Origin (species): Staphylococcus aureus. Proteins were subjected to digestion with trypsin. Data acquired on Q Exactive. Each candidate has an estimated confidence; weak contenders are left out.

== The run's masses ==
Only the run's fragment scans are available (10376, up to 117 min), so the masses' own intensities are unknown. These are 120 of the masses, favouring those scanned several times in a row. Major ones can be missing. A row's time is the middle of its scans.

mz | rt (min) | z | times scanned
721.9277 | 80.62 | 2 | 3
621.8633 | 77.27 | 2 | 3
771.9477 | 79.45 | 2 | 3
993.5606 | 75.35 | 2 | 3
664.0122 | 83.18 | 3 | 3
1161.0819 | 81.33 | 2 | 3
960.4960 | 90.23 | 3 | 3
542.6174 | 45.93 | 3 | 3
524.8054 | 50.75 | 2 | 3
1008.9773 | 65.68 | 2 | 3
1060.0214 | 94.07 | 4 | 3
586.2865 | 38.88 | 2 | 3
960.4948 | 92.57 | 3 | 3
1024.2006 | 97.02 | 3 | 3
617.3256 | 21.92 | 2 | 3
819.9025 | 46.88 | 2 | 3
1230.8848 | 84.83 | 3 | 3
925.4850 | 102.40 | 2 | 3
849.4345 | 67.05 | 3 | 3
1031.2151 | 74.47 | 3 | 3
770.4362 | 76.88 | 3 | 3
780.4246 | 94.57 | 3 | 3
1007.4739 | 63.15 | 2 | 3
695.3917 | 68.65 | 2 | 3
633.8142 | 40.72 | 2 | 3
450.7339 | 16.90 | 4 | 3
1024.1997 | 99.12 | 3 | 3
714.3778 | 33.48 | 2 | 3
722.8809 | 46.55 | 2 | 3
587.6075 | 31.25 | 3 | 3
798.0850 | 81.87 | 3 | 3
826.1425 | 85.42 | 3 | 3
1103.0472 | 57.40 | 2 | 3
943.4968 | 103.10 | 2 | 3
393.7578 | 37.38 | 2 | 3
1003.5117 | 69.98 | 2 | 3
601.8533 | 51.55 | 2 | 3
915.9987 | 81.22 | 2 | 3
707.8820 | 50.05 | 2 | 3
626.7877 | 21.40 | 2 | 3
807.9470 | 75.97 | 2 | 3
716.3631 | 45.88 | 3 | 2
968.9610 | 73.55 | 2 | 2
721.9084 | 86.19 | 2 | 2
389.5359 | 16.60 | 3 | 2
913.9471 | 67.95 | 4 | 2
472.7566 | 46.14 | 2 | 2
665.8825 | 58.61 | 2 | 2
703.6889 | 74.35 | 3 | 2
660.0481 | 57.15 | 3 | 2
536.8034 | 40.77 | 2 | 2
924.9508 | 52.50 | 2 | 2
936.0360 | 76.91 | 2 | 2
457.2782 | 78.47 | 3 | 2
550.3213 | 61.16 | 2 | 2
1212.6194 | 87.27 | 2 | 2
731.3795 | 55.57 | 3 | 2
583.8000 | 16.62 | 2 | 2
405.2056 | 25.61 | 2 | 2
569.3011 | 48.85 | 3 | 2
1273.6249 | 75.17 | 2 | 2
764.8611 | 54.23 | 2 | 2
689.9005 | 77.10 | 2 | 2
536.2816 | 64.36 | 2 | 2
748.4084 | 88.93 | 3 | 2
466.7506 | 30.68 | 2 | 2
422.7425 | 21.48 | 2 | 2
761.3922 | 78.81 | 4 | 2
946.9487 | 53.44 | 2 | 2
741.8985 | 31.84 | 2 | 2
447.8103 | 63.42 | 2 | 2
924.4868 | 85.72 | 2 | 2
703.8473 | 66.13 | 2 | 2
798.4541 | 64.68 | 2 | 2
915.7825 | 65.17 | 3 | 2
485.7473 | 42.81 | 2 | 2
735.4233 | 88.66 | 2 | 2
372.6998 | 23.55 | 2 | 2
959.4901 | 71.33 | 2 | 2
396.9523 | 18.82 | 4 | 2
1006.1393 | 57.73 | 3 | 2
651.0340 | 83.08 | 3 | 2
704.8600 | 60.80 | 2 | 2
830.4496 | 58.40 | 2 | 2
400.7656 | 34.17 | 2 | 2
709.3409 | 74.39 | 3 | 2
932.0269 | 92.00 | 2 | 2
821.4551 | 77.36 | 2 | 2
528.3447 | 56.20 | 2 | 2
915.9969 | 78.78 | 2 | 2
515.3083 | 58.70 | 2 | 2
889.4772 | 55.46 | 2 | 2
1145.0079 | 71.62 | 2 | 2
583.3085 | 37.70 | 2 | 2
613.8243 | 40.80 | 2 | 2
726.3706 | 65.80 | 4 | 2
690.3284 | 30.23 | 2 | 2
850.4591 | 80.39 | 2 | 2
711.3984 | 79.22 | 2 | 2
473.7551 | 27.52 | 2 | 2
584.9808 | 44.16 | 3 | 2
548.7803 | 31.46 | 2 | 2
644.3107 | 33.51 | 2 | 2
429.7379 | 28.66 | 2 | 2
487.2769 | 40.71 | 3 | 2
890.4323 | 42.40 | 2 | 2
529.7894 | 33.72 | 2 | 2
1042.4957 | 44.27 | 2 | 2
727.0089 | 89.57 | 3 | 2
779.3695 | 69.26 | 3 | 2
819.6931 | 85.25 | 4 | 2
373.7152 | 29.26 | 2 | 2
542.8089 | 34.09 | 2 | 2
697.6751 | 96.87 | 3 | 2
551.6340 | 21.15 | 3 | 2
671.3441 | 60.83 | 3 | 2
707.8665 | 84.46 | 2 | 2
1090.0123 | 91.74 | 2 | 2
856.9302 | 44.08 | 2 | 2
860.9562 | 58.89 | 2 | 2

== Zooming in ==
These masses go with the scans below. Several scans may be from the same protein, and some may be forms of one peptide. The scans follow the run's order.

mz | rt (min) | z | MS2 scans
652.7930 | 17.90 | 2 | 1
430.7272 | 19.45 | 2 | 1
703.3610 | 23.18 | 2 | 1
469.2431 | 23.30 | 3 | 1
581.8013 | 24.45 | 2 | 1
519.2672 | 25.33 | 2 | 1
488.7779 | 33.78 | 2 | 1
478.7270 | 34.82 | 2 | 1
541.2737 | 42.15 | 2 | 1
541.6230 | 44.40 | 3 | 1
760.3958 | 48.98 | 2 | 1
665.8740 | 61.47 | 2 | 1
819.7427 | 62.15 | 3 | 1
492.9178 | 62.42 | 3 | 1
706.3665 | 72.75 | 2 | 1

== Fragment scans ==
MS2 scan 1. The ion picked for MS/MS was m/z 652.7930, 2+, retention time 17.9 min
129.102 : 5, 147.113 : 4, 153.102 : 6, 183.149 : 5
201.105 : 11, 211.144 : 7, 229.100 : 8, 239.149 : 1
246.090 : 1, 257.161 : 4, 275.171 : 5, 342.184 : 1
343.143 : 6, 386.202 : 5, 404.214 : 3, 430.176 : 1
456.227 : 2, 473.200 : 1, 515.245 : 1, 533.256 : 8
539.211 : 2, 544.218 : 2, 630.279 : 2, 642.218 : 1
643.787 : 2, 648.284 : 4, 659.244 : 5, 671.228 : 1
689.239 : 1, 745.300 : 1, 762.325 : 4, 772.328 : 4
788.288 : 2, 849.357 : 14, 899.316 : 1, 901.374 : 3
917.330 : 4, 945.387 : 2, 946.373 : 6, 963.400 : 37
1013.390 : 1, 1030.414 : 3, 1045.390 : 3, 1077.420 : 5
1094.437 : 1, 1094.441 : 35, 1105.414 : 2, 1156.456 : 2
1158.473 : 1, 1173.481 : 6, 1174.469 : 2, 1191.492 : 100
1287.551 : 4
Ions assigned: 147.113 [y1+ +K], 275.171 [y2+ +Q], 404.214 [y3+ +E], 533.256 [y4+ +E], 648.284 [y5+ +D], 762.325 [y6+ +N], 849.357 [y7+ +S], 963.400 [y8+ +N], 1094.441 [y9+ +M], 1191.492 [y10+ +P], 211.144 [b2+ +IP], 342.184 [b3+ +M], 456.227 [b4+ +N], 772.328 [b7+ +SND], 901.374 [b8+ +E], 1030.414 [b9+ +E], 1158.473 [b10+ +Q], 129.102 [y1-H2O+], 257.161 [y2-H2O+], 386.202 [y3-H2O+], 515.245 [y4-H2O+], 630.279 [y5-H2O+], 745.300 [y6-NH3+], 945.387 [y8-H2O+], 946.373 [y8-NH3+], 473.200 [y8-H2O++], 1077.420 [y9-NH3+], 539.211 [y9-NH3++], 1173.481 [y10-H2O+], 1174.469 [y10-NH3+], 1013.390 [b9-NH3+], 183.149 [a2+], 643.787 [p-H2O++], 201.105 [internal PM-CO], 229.100 [internal PM], 246.090 [internal MN], 343.143 [internal PMN], 430.176 [internal PMNS], 544.218 [internal PMNSN], 659.244 [internal PMNSND]
Interpretation: IPMNSNDEEQK
Est. probability: 99%

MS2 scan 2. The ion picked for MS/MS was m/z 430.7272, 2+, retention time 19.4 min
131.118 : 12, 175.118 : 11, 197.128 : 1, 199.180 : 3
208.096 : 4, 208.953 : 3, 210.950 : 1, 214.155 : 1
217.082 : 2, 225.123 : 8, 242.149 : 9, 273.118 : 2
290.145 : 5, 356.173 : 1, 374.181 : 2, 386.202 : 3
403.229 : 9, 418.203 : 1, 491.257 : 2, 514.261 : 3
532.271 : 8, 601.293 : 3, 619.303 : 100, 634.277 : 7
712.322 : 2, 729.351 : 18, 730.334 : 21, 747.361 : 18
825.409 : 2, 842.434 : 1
Ions assigned: 175.118 [y1+ +R], 290.145 [y2+ +D], 403.229 [y3+ +L], 532.271 [y4+ +E], 619.303 [y5+ +S], 747.361 [y6+ +Q], 374.181 [y6++], 242.149 [b2+ +LQ], 273.118 [y2-NH3+], 386.202 [y3-NH3+], 514.261 [y4-H2O+], 601.293 [y5-H2O+], 729.351 [y6-H2O+], 730.334 [y6-NH3+], 225.123 [b2-NH3+], 214.155 [a2+], 217.082 [internal SE]
Interpretation: LQSELDR
Est. probability: 99%

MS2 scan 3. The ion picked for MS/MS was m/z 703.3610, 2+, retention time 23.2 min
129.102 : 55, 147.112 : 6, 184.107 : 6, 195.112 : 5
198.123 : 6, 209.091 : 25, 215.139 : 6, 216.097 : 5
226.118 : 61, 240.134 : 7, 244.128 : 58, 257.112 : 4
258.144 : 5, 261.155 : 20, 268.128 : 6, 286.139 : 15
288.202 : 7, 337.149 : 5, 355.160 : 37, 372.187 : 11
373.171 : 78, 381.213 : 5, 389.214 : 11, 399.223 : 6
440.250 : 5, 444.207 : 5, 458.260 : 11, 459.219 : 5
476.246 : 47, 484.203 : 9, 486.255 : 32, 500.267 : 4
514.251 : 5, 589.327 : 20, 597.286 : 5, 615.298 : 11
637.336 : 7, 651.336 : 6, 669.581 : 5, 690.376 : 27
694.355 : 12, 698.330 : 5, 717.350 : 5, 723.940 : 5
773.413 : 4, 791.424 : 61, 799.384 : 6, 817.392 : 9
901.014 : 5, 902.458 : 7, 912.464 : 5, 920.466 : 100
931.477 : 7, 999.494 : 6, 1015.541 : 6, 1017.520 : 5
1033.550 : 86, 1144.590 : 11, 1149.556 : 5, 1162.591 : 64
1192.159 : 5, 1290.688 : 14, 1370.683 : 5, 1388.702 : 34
Ions assigned: 147.112 [y1+ +K], 261.155 [y2+ +N], 389.214 [y3+ +Q], 476.246 [y4+ +S], 589.327 [y5+ +L], 690.376 [y6+ +T], 791.424 [y7+ +T], 920.466 [y8+ +E], 1033.550 [y9+ +I], 1162.591 [y10+ +E], 1290.688 [y11+ +K], 244.128 [b2+ +DK], 373.171 [b3+ +E], 486.255 [b4+ +I], 615.298 [b5+ +E], 817.392 [b7+ +TT], 129.102 [y1-H2O+], 372.187 [y3-NH3+], 459.219 [y4-NH3+], 773.413 [y7-H2O+], 902.458 [y8-H2O+], 1015.541 [y9-H2O+], 1144.590 [y10-H2O+], 637.336 [y11-NH3++], 226.118 [b2-H2O+], 355.160 [b3-H2O+], 597.286 [b5-H2O+], 698.330 [b6-H2O+], 799.384 [b7-H2O+], 912.464 [b8-H2O+], 999.494 [b9-H2O+], 458.260 [a4+], 694.355 [p-H2O++], 215.139 [internal TL], 216.097 [internal SQ], 240.134 [internal KE-H2O], 258.144 [internal KE], 500.267 [internal KEIE]
Interpretation: DKEIETTLSQNK
Est. probability: 99%

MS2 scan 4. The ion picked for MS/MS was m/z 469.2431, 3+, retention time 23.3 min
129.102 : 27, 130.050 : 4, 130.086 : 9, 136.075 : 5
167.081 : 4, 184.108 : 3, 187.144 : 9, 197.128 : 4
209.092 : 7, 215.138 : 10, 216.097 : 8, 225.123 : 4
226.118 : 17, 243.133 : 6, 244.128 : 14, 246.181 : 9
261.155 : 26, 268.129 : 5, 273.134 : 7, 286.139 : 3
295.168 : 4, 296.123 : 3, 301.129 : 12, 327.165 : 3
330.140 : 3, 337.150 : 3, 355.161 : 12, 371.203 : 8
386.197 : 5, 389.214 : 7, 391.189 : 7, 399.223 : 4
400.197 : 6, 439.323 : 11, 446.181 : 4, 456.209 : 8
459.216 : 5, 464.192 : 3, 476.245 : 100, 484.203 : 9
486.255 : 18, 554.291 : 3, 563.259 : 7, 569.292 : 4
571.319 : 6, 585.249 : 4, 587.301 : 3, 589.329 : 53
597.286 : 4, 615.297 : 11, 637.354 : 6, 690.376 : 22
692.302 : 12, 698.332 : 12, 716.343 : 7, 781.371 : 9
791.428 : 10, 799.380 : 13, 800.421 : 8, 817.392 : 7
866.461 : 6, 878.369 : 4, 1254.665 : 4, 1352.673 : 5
Same neutral mass as scan 3, in a different charge state and at about the same time. Shared peaks include that scan's b5+, b7+, y2+, y3+, y4+, y5+, y6+ and y7+.
Ions assigned: 261.155 [y2+ +NK], 389.214 [y3+ +Q], 476.245 [y4+ +S], 589.329 [y5+ +L], 295.168 [y5++], 690.376 [y6+ +T], 791.428 [y7+ +T], 244.128 [b2+ +DK], 486.255 [b4+ +EI], 615.297 [b5+ +E], 716.343 [b6+ +T], 817.392 [b7+ +T], 129.102 [y1-H2O+], 130.086 [y1-NH3+], 371.203 [y3-H2O+], 459.216 [y4-NH3+], 571.319 [y5-H2O+], 226.118 [b2-H2O+], 355.161 [b3-H2O+], 597.286 [b5-H2O+], 698.332 [b6-H2O+], 799.380 [b7-H2O+], 400.197 [b7-H2O++], 587.301 [a5+], 187.144 [internal TL-CO], 197.128 [internal TL-H2O], 215.138 [internal TL], 216.097 [internal SQ], 225.123 [internal EI-H2O], 243.133 [internal EI], 330.140 [internal SQN]
Interpretation: DKEIETTLSQNK
Est. probability: 99%

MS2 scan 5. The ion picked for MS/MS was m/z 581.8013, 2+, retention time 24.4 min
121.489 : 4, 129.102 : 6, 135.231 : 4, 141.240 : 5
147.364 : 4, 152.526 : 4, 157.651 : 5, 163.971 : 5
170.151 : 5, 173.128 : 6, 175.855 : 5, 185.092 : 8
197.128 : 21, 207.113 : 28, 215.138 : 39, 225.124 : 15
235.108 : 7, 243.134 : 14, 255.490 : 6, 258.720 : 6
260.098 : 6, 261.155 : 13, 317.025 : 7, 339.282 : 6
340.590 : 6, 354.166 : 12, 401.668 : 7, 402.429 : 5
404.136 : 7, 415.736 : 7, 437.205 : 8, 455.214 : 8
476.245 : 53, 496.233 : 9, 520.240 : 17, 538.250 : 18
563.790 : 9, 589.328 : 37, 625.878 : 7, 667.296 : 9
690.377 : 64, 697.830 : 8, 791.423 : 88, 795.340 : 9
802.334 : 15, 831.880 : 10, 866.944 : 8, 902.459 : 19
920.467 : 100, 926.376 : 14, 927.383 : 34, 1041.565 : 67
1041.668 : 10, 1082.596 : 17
Relative to scan 3, the neutral mass is about 243.12 Da lighter. Recurring here: scan 3's y2+, y4+, y5+, y6+, y7+ and y8+. Shifted by that mass: scan 3's b4+ to 243.134 (b2+ here).
Ions assigned: 261.155 [y2+ +NK], 476.245 [y4+ +SQ], 589.328 [y5+ +L], 690.377 [y6+ +T], 791.423 [y7+ +T], 920.467 [y8+ +E], 243.134 [b2+ +EI], 129.102 [y1-H2O+], 225.124 [b2-H2O+], 354.166 [b3-H2O+], 455.214 [b4-H2O+], 215.138 [a2+]
Interpretation: EIETTLSQNK
Est. probability: 99%

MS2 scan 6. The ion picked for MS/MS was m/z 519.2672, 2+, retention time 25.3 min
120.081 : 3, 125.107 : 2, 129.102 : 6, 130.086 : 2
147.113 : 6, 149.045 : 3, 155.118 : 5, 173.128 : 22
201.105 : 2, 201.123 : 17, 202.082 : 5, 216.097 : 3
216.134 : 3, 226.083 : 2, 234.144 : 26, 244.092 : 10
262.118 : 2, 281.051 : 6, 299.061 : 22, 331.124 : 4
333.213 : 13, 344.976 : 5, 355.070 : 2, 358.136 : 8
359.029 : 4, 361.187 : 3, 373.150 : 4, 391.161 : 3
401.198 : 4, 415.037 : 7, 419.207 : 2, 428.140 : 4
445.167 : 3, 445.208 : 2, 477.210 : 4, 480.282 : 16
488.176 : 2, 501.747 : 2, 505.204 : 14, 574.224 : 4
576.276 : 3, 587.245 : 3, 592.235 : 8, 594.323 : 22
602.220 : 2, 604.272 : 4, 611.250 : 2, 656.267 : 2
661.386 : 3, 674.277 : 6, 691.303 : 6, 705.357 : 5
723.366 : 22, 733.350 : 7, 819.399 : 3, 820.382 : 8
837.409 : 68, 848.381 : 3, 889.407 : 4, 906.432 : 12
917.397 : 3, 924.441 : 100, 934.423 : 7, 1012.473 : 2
Ions assigned: 147.113 [y1+ +K], 234.144 [y2+ +S], 333.213 [y3+ +V], 480.282 [y4+ +F], 594.323 [y5+ +N], 723.366 [y6+ +E], 837.409 [y7+ +N], 419.207 [y7++], 924.441 [y8+ +S], 201.123 [b2+ +LS], 129.102 [y1-H2O+], 130.086 [y1-NH3+], 216.134 [y2-H2O+], 705.357 [y6-H2O+], 819.399 [y7-H2O+], 820.382 [y7-NH3+], 906.432 [y8-H2O+], 173.128 [a2+], 202.082 [internal SN], 216.097 [internal NE-CO], 226.083 [internal NE-H2O], 244.092 [internal NE], 262.118 [internal NF], 331.124 [internal SNE], 358.136 [internal NEN], 361.187 [internal NFV], 373.150 [internal ENF-H2O], 391.161 [internal ENF], 445.167 [internal SNEN], 505.204 [internal NENF], 120.081 [immonium F]
Interpretation: LSNENFVSK
Est. probability: 99%

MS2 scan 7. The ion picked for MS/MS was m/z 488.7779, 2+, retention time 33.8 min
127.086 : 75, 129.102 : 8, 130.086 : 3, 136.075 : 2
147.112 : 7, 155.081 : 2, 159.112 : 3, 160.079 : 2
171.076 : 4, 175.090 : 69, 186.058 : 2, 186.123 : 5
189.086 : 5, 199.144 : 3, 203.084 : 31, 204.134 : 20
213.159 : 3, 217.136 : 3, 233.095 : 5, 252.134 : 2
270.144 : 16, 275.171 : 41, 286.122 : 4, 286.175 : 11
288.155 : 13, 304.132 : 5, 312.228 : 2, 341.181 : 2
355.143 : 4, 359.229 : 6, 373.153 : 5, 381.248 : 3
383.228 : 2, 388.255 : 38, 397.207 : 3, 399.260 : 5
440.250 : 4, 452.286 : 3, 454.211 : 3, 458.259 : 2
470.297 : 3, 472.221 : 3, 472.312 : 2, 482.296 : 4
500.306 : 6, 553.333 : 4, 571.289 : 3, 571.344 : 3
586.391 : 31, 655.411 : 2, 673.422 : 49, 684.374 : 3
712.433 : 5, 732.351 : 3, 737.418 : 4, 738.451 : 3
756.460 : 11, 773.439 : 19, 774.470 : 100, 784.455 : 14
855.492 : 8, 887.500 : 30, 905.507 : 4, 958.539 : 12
Ions assigned: 147.112 [y1+ +K], 204.134 [y2+ +G], 275.171 [y3+ +A], 388.255 [y4+ +I], 586.391 [y6+ +VV], 673.422 [y7+ +S], 774.470 [y8+ +T], 905.507 [y9+ +M], 203.084 [b2+ +AM], 304.132 [b3+ +T], 129.102 [y1-H2O+], 130.086 [y1-NH3+], 186.123 [y2-H2O+], 470.297 [y5-NH3+], 655.411 [y7-H2O+], 756.460 [y8-H2O+], 887.500 [y9-H2O+], 286.122 [b3-H2O+], 373.153 [b4-H2O+], 472.221 [b5-H2O+], 571.289 [b6-H2O+], 684.374 [b7-H2O+], 175.090 [a2+], 171.076 [internal TS-H2O], 189.086 [internal TS], 199.144 [internal VV], 213.159 [internal VI], 233.095 [internal MT], 270.144 [internal TSV-H2O], 286.175 [internal SVV], 288.155 [internal TSV], 312.228 [internal VVI], 399.260 [internal SVVI]
Interpretation: AMTSVVIAGK
Est. probability: 99%

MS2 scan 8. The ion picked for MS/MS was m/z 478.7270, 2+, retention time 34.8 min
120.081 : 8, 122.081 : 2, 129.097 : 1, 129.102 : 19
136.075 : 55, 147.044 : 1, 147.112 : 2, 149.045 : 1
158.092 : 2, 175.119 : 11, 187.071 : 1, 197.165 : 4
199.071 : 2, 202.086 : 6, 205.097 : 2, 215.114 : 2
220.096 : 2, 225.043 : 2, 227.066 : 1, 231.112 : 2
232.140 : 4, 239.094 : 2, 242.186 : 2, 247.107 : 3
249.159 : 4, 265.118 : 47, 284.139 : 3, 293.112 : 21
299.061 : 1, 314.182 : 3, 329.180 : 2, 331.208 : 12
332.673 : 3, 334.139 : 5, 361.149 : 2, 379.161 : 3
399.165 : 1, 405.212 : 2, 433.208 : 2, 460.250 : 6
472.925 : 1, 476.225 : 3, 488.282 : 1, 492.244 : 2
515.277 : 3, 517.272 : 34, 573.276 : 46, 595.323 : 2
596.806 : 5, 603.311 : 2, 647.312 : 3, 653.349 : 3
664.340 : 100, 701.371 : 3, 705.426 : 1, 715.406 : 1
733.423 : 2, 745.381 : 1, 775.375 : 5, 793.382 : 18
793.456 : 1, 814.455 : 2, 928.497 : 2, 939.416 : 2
Ions assigned: 175.119 [y1+ +R], 232.140 [y2+ +G], 331.208 [y3+ +V], 460.250 [y4+ +E], 517.272 [y5+ +G], 664.340 [y6+ +F], 332.673 [y6++], 793.382 [y7+ +E], 293.112 [b2+ +YE], 158.092 [y1-NH3+], 215.114 [y2-NH3+], 314.182 [y3-NH3+], 647.312 [y6-NH3+], 775.375 [y7-H2O+], 265.118 [a2+], 187.071 [internal GE], 205.097 [internal FG], 334.139 [internal EFG], 433.208 [internal FGEV], 120.081 [immonium F], 136.075 [immonium Y]
Interpretation: YEFGEVGR
Est. probability: 99%

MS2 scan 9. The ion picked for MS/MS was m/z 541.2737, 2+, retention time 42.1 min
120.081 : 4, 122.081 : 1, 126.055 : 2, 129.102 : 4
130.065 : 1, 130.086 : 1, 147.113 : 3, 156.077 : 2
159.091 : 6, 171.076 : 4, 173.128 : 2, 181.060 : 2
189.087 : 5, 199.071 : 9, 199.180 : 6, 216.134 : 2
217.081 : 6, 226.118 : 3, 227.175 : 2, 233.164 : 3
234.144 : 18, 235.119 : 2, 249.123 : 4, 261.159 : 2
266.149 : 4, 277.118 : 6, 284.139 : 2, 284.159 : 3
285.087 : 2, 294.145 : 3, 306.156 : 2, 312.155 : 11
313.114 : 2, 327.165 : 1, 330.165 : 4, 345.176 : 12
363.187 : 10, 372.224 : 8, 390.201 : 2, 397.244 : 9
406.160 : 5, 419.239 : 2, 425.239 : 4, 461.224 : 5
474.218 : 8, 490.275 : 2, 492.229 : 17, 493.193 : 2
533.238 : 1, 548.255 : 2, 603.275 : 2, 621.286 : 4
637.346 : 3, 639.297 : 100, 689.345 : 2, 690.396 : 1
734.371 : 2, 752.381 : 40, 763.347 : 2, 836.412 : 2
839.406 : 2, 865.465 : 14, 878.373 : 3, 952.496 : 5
Ions assigned: 147.113 [y1+ +K], 234.144 [y2+ +S], 363.187 [y3+ +E], 492.229 [y4+ +E], 639.297 [y5+ +F], 752.381 [y6+ +I], 865.465 [y7+ +L], 952.496 [y8+ +S], 217.081 [b2+ +ES], 330.165 [b3+ +L], 129.102 [y1-H2O+], 130.086 [y1-NH3+], 216.134 [y2-H2O+], 345.176 [y3-H2O+], 474.218 [y4-H2O+], 621.286 [y5-H2O+], 734.371 [y6-H2O+], 199.071 [b2-H2O+], 312.155 [b3-H2O+], 425.239 [b4-H2O+], 189.087 [a2+], 199.180 [internal LI-CO], 227.175 [internal LI], 233.164 [internal IF-CO], 249.123 [internal FE-CO], 261.159 [internal IF], 277.118 [internal FE], 390.201 [internal IFE], 406.160 [internal FEE], 493.193 [internal FEES], 120.081 [immonium F]
Interpretation: ESLIFEESK
Est. probability: 99%

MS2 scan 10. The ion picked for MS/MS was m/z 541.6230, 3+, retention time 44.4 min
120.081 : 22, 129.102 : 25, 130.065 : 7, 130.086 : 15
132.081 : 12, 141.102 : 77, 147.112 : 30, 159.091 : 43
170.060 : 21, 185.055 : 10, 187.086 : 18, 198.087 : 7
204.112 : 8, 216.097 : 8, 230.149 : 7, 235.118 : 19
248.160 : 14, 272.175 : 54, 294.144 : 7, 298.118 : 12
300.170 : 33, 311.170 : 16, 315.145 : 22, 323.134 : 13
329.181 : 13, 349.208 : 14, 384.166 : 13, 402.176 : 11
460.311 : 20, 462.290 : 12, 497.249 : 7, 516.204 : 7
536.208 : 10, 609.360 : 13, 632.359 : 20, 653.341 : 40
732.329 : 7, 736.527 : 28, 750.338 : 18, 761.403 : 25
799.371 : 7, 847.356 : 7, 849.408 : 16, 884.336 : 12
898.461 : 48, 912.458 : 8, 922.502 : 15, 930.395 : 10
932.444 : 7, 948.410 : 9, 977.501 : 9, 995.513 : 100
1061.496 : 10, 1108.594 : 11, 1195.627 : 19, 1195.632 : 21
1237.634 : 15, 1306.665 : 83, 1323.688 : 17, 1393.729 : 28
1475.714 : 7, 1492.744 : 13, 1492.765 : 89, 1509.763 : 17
Ions assigned: 147.112 [y1+ +K], 460.311 [y4+ +TIV], 632.359 [y6+ +GD], 761.403 [y7+ +E], 898.461 [y8+ +H], 995.513 [y9+ +P], 1108.594 [y10+ +L], 1195.632 [y11+ +S], 1323.688 [y12+ +Q], 1509.763 [y13+ +W], 300.170 [b2+ +IW], 129.102 [y1-H2O+], 130.086 [y1-NH3+], 977.501 [y9-H2O+], 1306.665 [y12-NH3+], 653.341 [y12-H2O++], 1492.744 [y13-NH3+], 497.249 [b4-H2O+], 272.175 [a2+], 198.087 [internal QS-H2O], 216.097 [internal QS], 235.118 [internal PH], 311.170 [internal QSL-H2O], 315.145 [internal WQ], 329.181 [internal QSL], 384.166 [internal WQS-H2O], 402.176 [internal WQS], 536.208 [internal PHEGD], 159.091 [immonium W]
Interpretation: IWQSLPHEGDTIVK
Est. probability: 99%

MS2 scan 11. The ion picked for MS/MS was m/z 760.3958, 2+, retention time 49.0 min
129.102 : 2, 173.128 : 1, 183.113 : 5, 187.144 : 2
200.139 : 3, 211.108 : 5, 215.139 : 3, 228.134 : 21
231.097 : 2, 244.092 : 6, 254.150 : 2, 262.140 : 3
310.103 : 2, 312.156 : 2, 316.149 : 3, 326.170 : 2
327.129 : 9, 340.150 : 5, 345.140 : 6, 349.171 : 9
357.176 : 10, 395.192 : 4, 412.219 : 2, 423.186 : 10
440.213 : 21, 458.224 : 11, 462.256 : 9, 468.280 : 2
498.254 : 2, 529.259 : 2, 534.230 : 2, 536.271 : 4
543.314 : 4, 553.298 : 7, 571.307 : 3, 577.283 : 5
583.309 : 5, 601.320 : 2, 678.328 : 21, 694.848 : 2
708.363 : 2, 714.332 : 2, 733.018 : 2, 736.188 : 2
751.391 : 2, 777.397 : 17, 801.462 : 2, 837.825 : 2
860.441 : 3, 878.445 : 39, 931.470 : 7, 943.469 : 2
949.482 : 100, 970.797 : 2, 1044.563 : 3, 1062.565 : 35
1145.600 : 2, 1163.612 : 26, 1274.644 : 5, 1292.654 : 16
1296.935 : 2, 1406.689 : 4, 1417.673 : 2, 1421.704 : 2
Ions assigned: 262.140 [y2+ +DK], 349.171 [y3+ +S], 462.256 [y4+ +L], 577.283 [y5+ +D], 678.328 [y6+ +T], 777.397 [y7+ +V], 878.445 [y8+ +T], 949.482 [y9+ +A], 1062.565 [y10+ +I], 1163.612 [y11+ +T], 1292.654 [y12+ +E], 1406.689 [y13+ +N], 228.134 [b2+ +LN], 357.176 [b3+ +E], 458.224 [b4+ +T], 571.307 [b5+ +I], 129.102 [y1-H2O+], 860.441 [y8-H2O+], 931.470 [y9-H2O+], 1044.563 [y10-H2O+], 1145.600 [y11-H2O+], 1274.644 [y12-H2O+], 694.848 [y13-H2O++], 211.108 [b2-NH3+], 340.150 [b3-NH3+], 440.213 [b4-H2O+], 553.298 [b5-H2O+], 200.139 [a2+], 543.314 [a5+], 751.391 [p-H2O++], 187.144 [internal TI-CO], 215.139 [internal TI], 231.097 [internal ET], 244.092 [internal NE], 316.149 [internal VTD], 327.129 [internal NET-H2O], 345.140 [internal NET]
Interpretation: LNETIATVTDLSDK
Est. probability: 99%

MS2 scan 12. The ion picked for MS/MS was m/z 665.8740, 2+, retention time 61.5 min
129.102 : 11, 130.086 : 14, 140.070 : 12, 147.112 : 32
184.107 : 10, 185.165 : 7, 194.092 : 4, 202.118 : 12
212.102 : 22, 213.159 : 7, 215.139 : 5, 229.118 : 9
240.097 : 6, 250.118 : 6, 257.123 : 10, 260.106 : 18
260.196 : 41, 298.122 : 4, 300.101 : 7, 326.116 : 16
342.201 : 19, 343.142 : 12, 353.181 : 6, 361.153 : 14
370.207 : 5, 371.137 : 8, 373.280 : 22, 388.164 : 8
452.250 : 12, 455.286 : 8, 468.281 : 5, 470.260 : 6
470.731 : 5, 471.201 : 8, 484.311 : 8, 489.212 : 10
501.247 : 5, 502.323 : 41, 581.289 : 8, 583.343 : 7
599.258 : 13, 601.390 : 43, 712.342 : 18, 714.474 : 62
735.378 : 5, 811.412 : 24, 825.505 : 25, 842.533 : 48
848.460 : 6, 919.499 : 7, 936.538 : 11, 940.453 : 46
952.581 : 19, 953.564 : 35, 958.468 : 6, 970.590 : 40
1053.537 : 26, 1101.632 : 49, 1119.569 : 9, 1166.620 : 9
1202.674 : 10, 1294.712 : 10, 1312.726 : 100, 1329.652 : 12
Ions assigned: 147.112 [y1+ +K], 260.196 [y2+ +I], 373.280 [y3+ +I], 502.323 [y4+ +E], 601.390 [y5+ +V], 714.474 [y6+ +L], 842.533 [y7+ +Q], 970.590 [y8+ +Q], 1101.632 [y9+ +M], 1202.674 [y10+ +T], 361.153 [b3+ +QTM], 489.212 [b4+ +Q], 958.468 [b8+], 129.102 [y1-H2O+], 130.086 [y1-NH3+], 484.311 [y4-H2O+], 825.505 [y7-NH3+], 952.581 [y8-H2O+], 953.564 [y8-NH3+], 212.102 [b2-H2O+], 343.142 [b3-H2O+], 471.201 [b4-H2O+], 599.258 [b5-H2O+], 712.342 [b6-H2O+], 811.412 [b7-H2O+], 940.453 [b8-H2O+], 1053.537 [b9-H2O+], 1166.620 [b10-H2O+], 202.118 [a2+], 185.165 [internal LV-CO], 213.159 [internal LV], 229.118 [internal VE], 257.123 [internal QQ], 260.106 [internal MQ], 342.201 [internal LVE], 370.207 [internal QQL], 388.164 [internal MQQ], 455.286 [internal LVEI], 470.260 [internal QLVE], 501.247 [internal MQQL]
Interpretation: QTMQQLVEIIK
Est. probability: 99%

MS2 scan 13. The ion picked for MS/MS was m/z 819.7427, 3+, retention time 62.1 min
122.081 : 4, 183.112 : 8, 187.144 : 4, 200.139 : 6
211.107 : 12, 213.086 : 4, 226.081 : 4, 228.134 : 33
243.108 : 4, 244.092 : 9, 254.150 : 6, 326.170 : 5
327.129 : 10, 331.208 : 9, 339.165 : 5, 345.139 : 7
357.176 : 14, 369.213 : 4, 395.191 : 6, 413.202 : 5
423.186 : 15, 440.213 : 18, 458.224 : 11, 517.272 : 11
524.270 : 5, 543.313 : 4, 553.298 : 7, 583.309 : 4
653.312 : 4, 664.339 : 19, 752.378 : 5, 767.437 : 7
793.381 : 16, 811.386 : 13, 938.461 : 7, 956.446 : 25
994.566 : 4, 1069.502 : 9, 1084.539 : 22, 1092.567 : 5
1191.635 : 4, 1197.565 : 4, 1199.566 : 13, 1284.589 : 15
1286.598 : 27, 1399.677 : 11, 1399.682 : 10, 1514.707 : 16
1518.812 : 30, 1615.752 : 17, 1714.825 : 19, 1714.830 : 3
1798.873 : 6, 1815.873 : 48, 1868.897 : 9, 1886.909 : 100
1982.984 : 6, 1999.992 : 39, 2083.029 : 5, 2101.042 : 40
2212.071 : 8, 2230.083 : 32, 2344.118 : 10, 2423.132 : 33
Against scan 11, this peptide measures about 937.43 Da heavier. The peaks in common include that scan's b2+, b3+ and b4+. Moved by the same mass: that scan's y2+ to 1199.566 (y10+ here), y3+ to 1286.598 (y11+ here), y4+ to 1399.682 (y12+ here), y5+ to 1514.707 (y13+ here), y6+ to 1615.752 (y14+ here).
Ions assigned: 331.208 [y3+ +VGR], 517.272 [y5+ +GE], 664.339 [y6+ +F], 793.381 [y7+ +E], 956.446 [y8+ +Y], 1084.539 [y9+ +K], 1199.566 [y10+ +D], 1286.598 [y11+ +S], 1399.682 [y12+ +L], 1514.707 [y13+ +D], 1615.752 [y14+ +T], 1714.830 [y15+ +V], 1815.873 [y16+ +T], 1886.909 [y17+ +A], 1999.992 [y18+ +I], 2101.042 [y19+ +T], 2230.083 [y20+ +E], 2344.118 [y21+ +N], 228.134 [b2+ +LN], 357.176 [b3+ +E], 458.224 [b4+ +T], 1868.897 [y17-H2O+], 2083.029 [y19-H2O+], 2212.071 [y20-H2O+], 211.107 [b2-NH3+], 339.165 [b3-H2O+], 440.213 [b4-H2O+], 553.298 [b5-H2O+], 200.139 [a2+], 226.081 [internal NE-H2O], 244.092 [internal NE], 327.129 [internal NET-H2O], 345.139 [internal NET]
Interpretation: LNETIATVTDLSDKYEFGEVGR
Est. probability: 99%

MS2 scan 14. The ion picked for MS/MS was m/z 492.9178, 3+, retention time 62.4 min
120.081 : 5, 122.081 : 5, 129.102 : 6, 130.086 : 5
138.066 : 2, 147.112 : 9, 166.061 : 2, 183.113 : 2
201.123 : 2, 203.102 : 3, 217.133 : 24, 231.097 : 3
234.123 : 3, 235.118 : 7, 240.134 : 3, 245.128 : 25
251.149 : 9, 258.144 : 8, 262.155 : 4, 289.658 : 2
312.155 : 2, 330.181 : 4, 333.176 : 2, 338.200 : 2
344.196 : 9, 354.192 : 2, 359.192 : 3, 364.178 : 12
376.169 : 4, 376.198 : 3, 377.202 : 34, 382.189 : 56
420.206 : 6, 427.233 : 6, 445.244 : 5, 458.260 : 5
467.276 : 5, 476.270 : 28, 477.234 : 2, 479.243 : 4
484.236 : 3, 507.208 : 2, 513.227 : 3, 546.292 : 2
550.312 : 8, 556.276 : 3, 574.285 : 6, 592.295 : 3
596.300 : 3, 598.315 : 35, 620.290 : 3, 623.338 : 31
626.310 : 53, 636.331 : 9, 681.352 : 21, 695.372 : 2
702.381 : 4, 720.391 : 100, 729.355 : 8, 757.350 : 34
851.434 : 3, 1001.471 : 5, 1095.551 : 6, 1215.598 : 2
Ions assigned: 147.112 [y1+ +K], 377.202 [y3+ +TE], 476.270 [y4+ +V], 623.338 [y5+ +F], 720.391 [y6+ +P], 851.434 [y7+ +M], 1095.551 [y9+ +PF], 245.128 [b2+ +ML], 382.189 [b3+ +H], 479.243 [b4+ +P], 626.310 [b5+ +F], 757.350 [b6+ +M], 1001.471 [b8+ +PF], 129.102 [y1-H2O+], 130.086 [y1-NH3+], 258.144 [y2-H2O+], 359.192 [y3-H2O+], 458.260 [y4-H2O+], 702.381 [y6-H2O+], 364.178 [b3-H2O+], 592.295 [b10-H2O++], 354.192 [a3+], 598.315 [a5+], 729.355 [a6+], 183.113 [internal VT-H2O], 201.123 [internal VT], 203.102 [internal TE-CO], 231.097 [internal TE], 235.118 [internal HP], 251.149 [internal LH], 344.196 [internal PFV], 376.169 [internal PFM], 445.244 [internal PFVT], 477.234 [internal FVTE], 513.227 [internal HPFM], 574.285 [internal PFVTE], 620.290 [internal PFMPF], 120.081 [immonium F]
Interpretation: MLHPFMPFVTEK
Est. probability: 99%

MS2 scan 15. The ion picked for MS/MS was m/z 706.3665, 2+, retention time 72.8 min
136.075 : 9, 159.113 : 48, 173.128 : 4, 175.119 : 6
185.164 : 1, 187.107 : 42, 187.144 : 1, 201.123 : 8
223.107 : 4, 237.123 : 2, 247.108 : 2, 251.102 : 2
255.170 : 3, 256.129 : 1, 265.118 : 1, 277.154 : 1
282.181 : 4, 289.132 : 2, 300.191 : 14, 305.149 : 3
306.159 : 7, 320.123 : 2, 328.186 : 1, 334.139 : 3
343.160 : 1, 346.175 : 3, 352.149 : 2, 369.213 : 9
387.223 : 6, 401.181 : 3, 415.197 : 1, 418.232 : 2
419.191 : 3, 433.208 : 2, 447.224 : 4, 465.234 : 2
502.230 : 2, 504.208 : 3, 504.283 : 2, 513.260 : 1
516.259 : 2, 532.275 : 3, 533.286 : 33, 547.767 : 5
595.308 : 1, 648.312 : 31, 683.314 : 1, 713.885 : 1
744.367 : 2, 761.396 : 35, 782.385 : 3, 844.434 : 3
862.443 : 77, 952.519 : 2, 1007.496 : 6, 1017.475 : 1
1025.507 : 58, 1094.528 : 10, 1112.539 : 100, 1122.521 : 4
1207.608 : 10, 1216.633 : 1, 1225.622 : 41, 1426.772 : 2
Ions assigned: 175.119 [y1+ +R], 306.159 [y2+ +M], 533.286 [y4+ +NI], 648.312 [y5+ +D], 761.396 [y6+ +L], 862.443 [y7+ +T], 1025.507 [y8+ +Y], 513.260 [y8++], 1112.539 [y9+ +S], 1225.622 [y10+ +L], 187.107 [b2+ +SV], 300.191 [b3+ +L], 387.223 [b4+ +S], 289.132 [y2-NH3+], 516.259 [y4-NH3+], 744.367 [y6-NH3+], 844.434 [y7-H2O+], 1007.496 [y8-H2O+], 1094.528 [y9-H2O+], 547.767 [y9-H2O++], 1207.608 [y10-H2O+], 282.181 [b3-H2O+], 369.213 [b4-H2O+], 532.275 [b5-H2O+], 159.113 [a2+], 173.128 [internal LS-CO], 201.123 [internal LS], 223.107 [internal SY-CO], 237.123 [internal YT-CO], 247.108 [internal YT-H2O], 251.102 [internal SY], 265.118 [internal YT], 334.139 [internal SYT-H2O], 343.160 [internal LDN], 352.149 [internal SYT], 465.234 [internal LSYT], 136.075 [immonium Y]
Interpretation: SVLSYTLDNIMR
Est. probability: 99%
Likely co-fragmented peptide: MEHTIAVIPGSFDPITYGHLDIIER [z=4] - 683.314 [b6+], 782.385 [b7+], 952.519 [y8+], 1216.633 [y10+], 1426.772 [y12+]

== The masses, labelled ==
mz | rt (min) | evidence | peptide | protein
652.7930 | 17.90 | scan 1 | IPMNSNDEEQK | valS
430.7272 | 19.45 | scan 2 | LQSELDR | valS
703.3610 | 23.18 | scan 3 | DKEIETTLSQNK | valS
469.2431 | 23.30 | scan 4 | DKEIETTLSQNK | valS
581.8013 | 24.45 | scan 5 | EIETTLSQNK | valS
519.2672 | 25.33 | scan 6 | LSNENFVSK | valS
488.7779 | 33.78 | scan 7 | AMTSVVIAGK | valS
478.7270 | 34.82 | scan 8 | YEFGEVGR | valS
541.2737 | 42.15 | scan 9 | ESLIFEESK | valS
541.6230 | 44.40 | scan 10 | IWQSLPHEGDTIVK | valS
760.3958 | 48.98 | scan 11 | LNETIATVTDLSDK | valS
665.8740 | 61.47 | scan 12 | QTMQQLVEIIK | valS
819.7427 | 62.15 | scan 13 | LNETIATVTDLSDKYEFGEVGR | valS
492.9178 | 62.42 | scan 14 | MLHPFMPFVTEK | valS
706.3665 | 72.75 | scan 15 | SVLSYTLDNIMR | valS

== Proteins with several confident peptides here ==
- Scans 1, 2, 3, 4, 5, 6, 7, 8, 9, 10, 11, 12, 13, 14 and 15: 14 peptides of Valine--tRNA ligase (valS, Q99TJ8). These scans cover residues 611-632, 652-662, 667-704, 712-731, 756-767, 791-800, 825-831 and 836-844 of its 876 residues.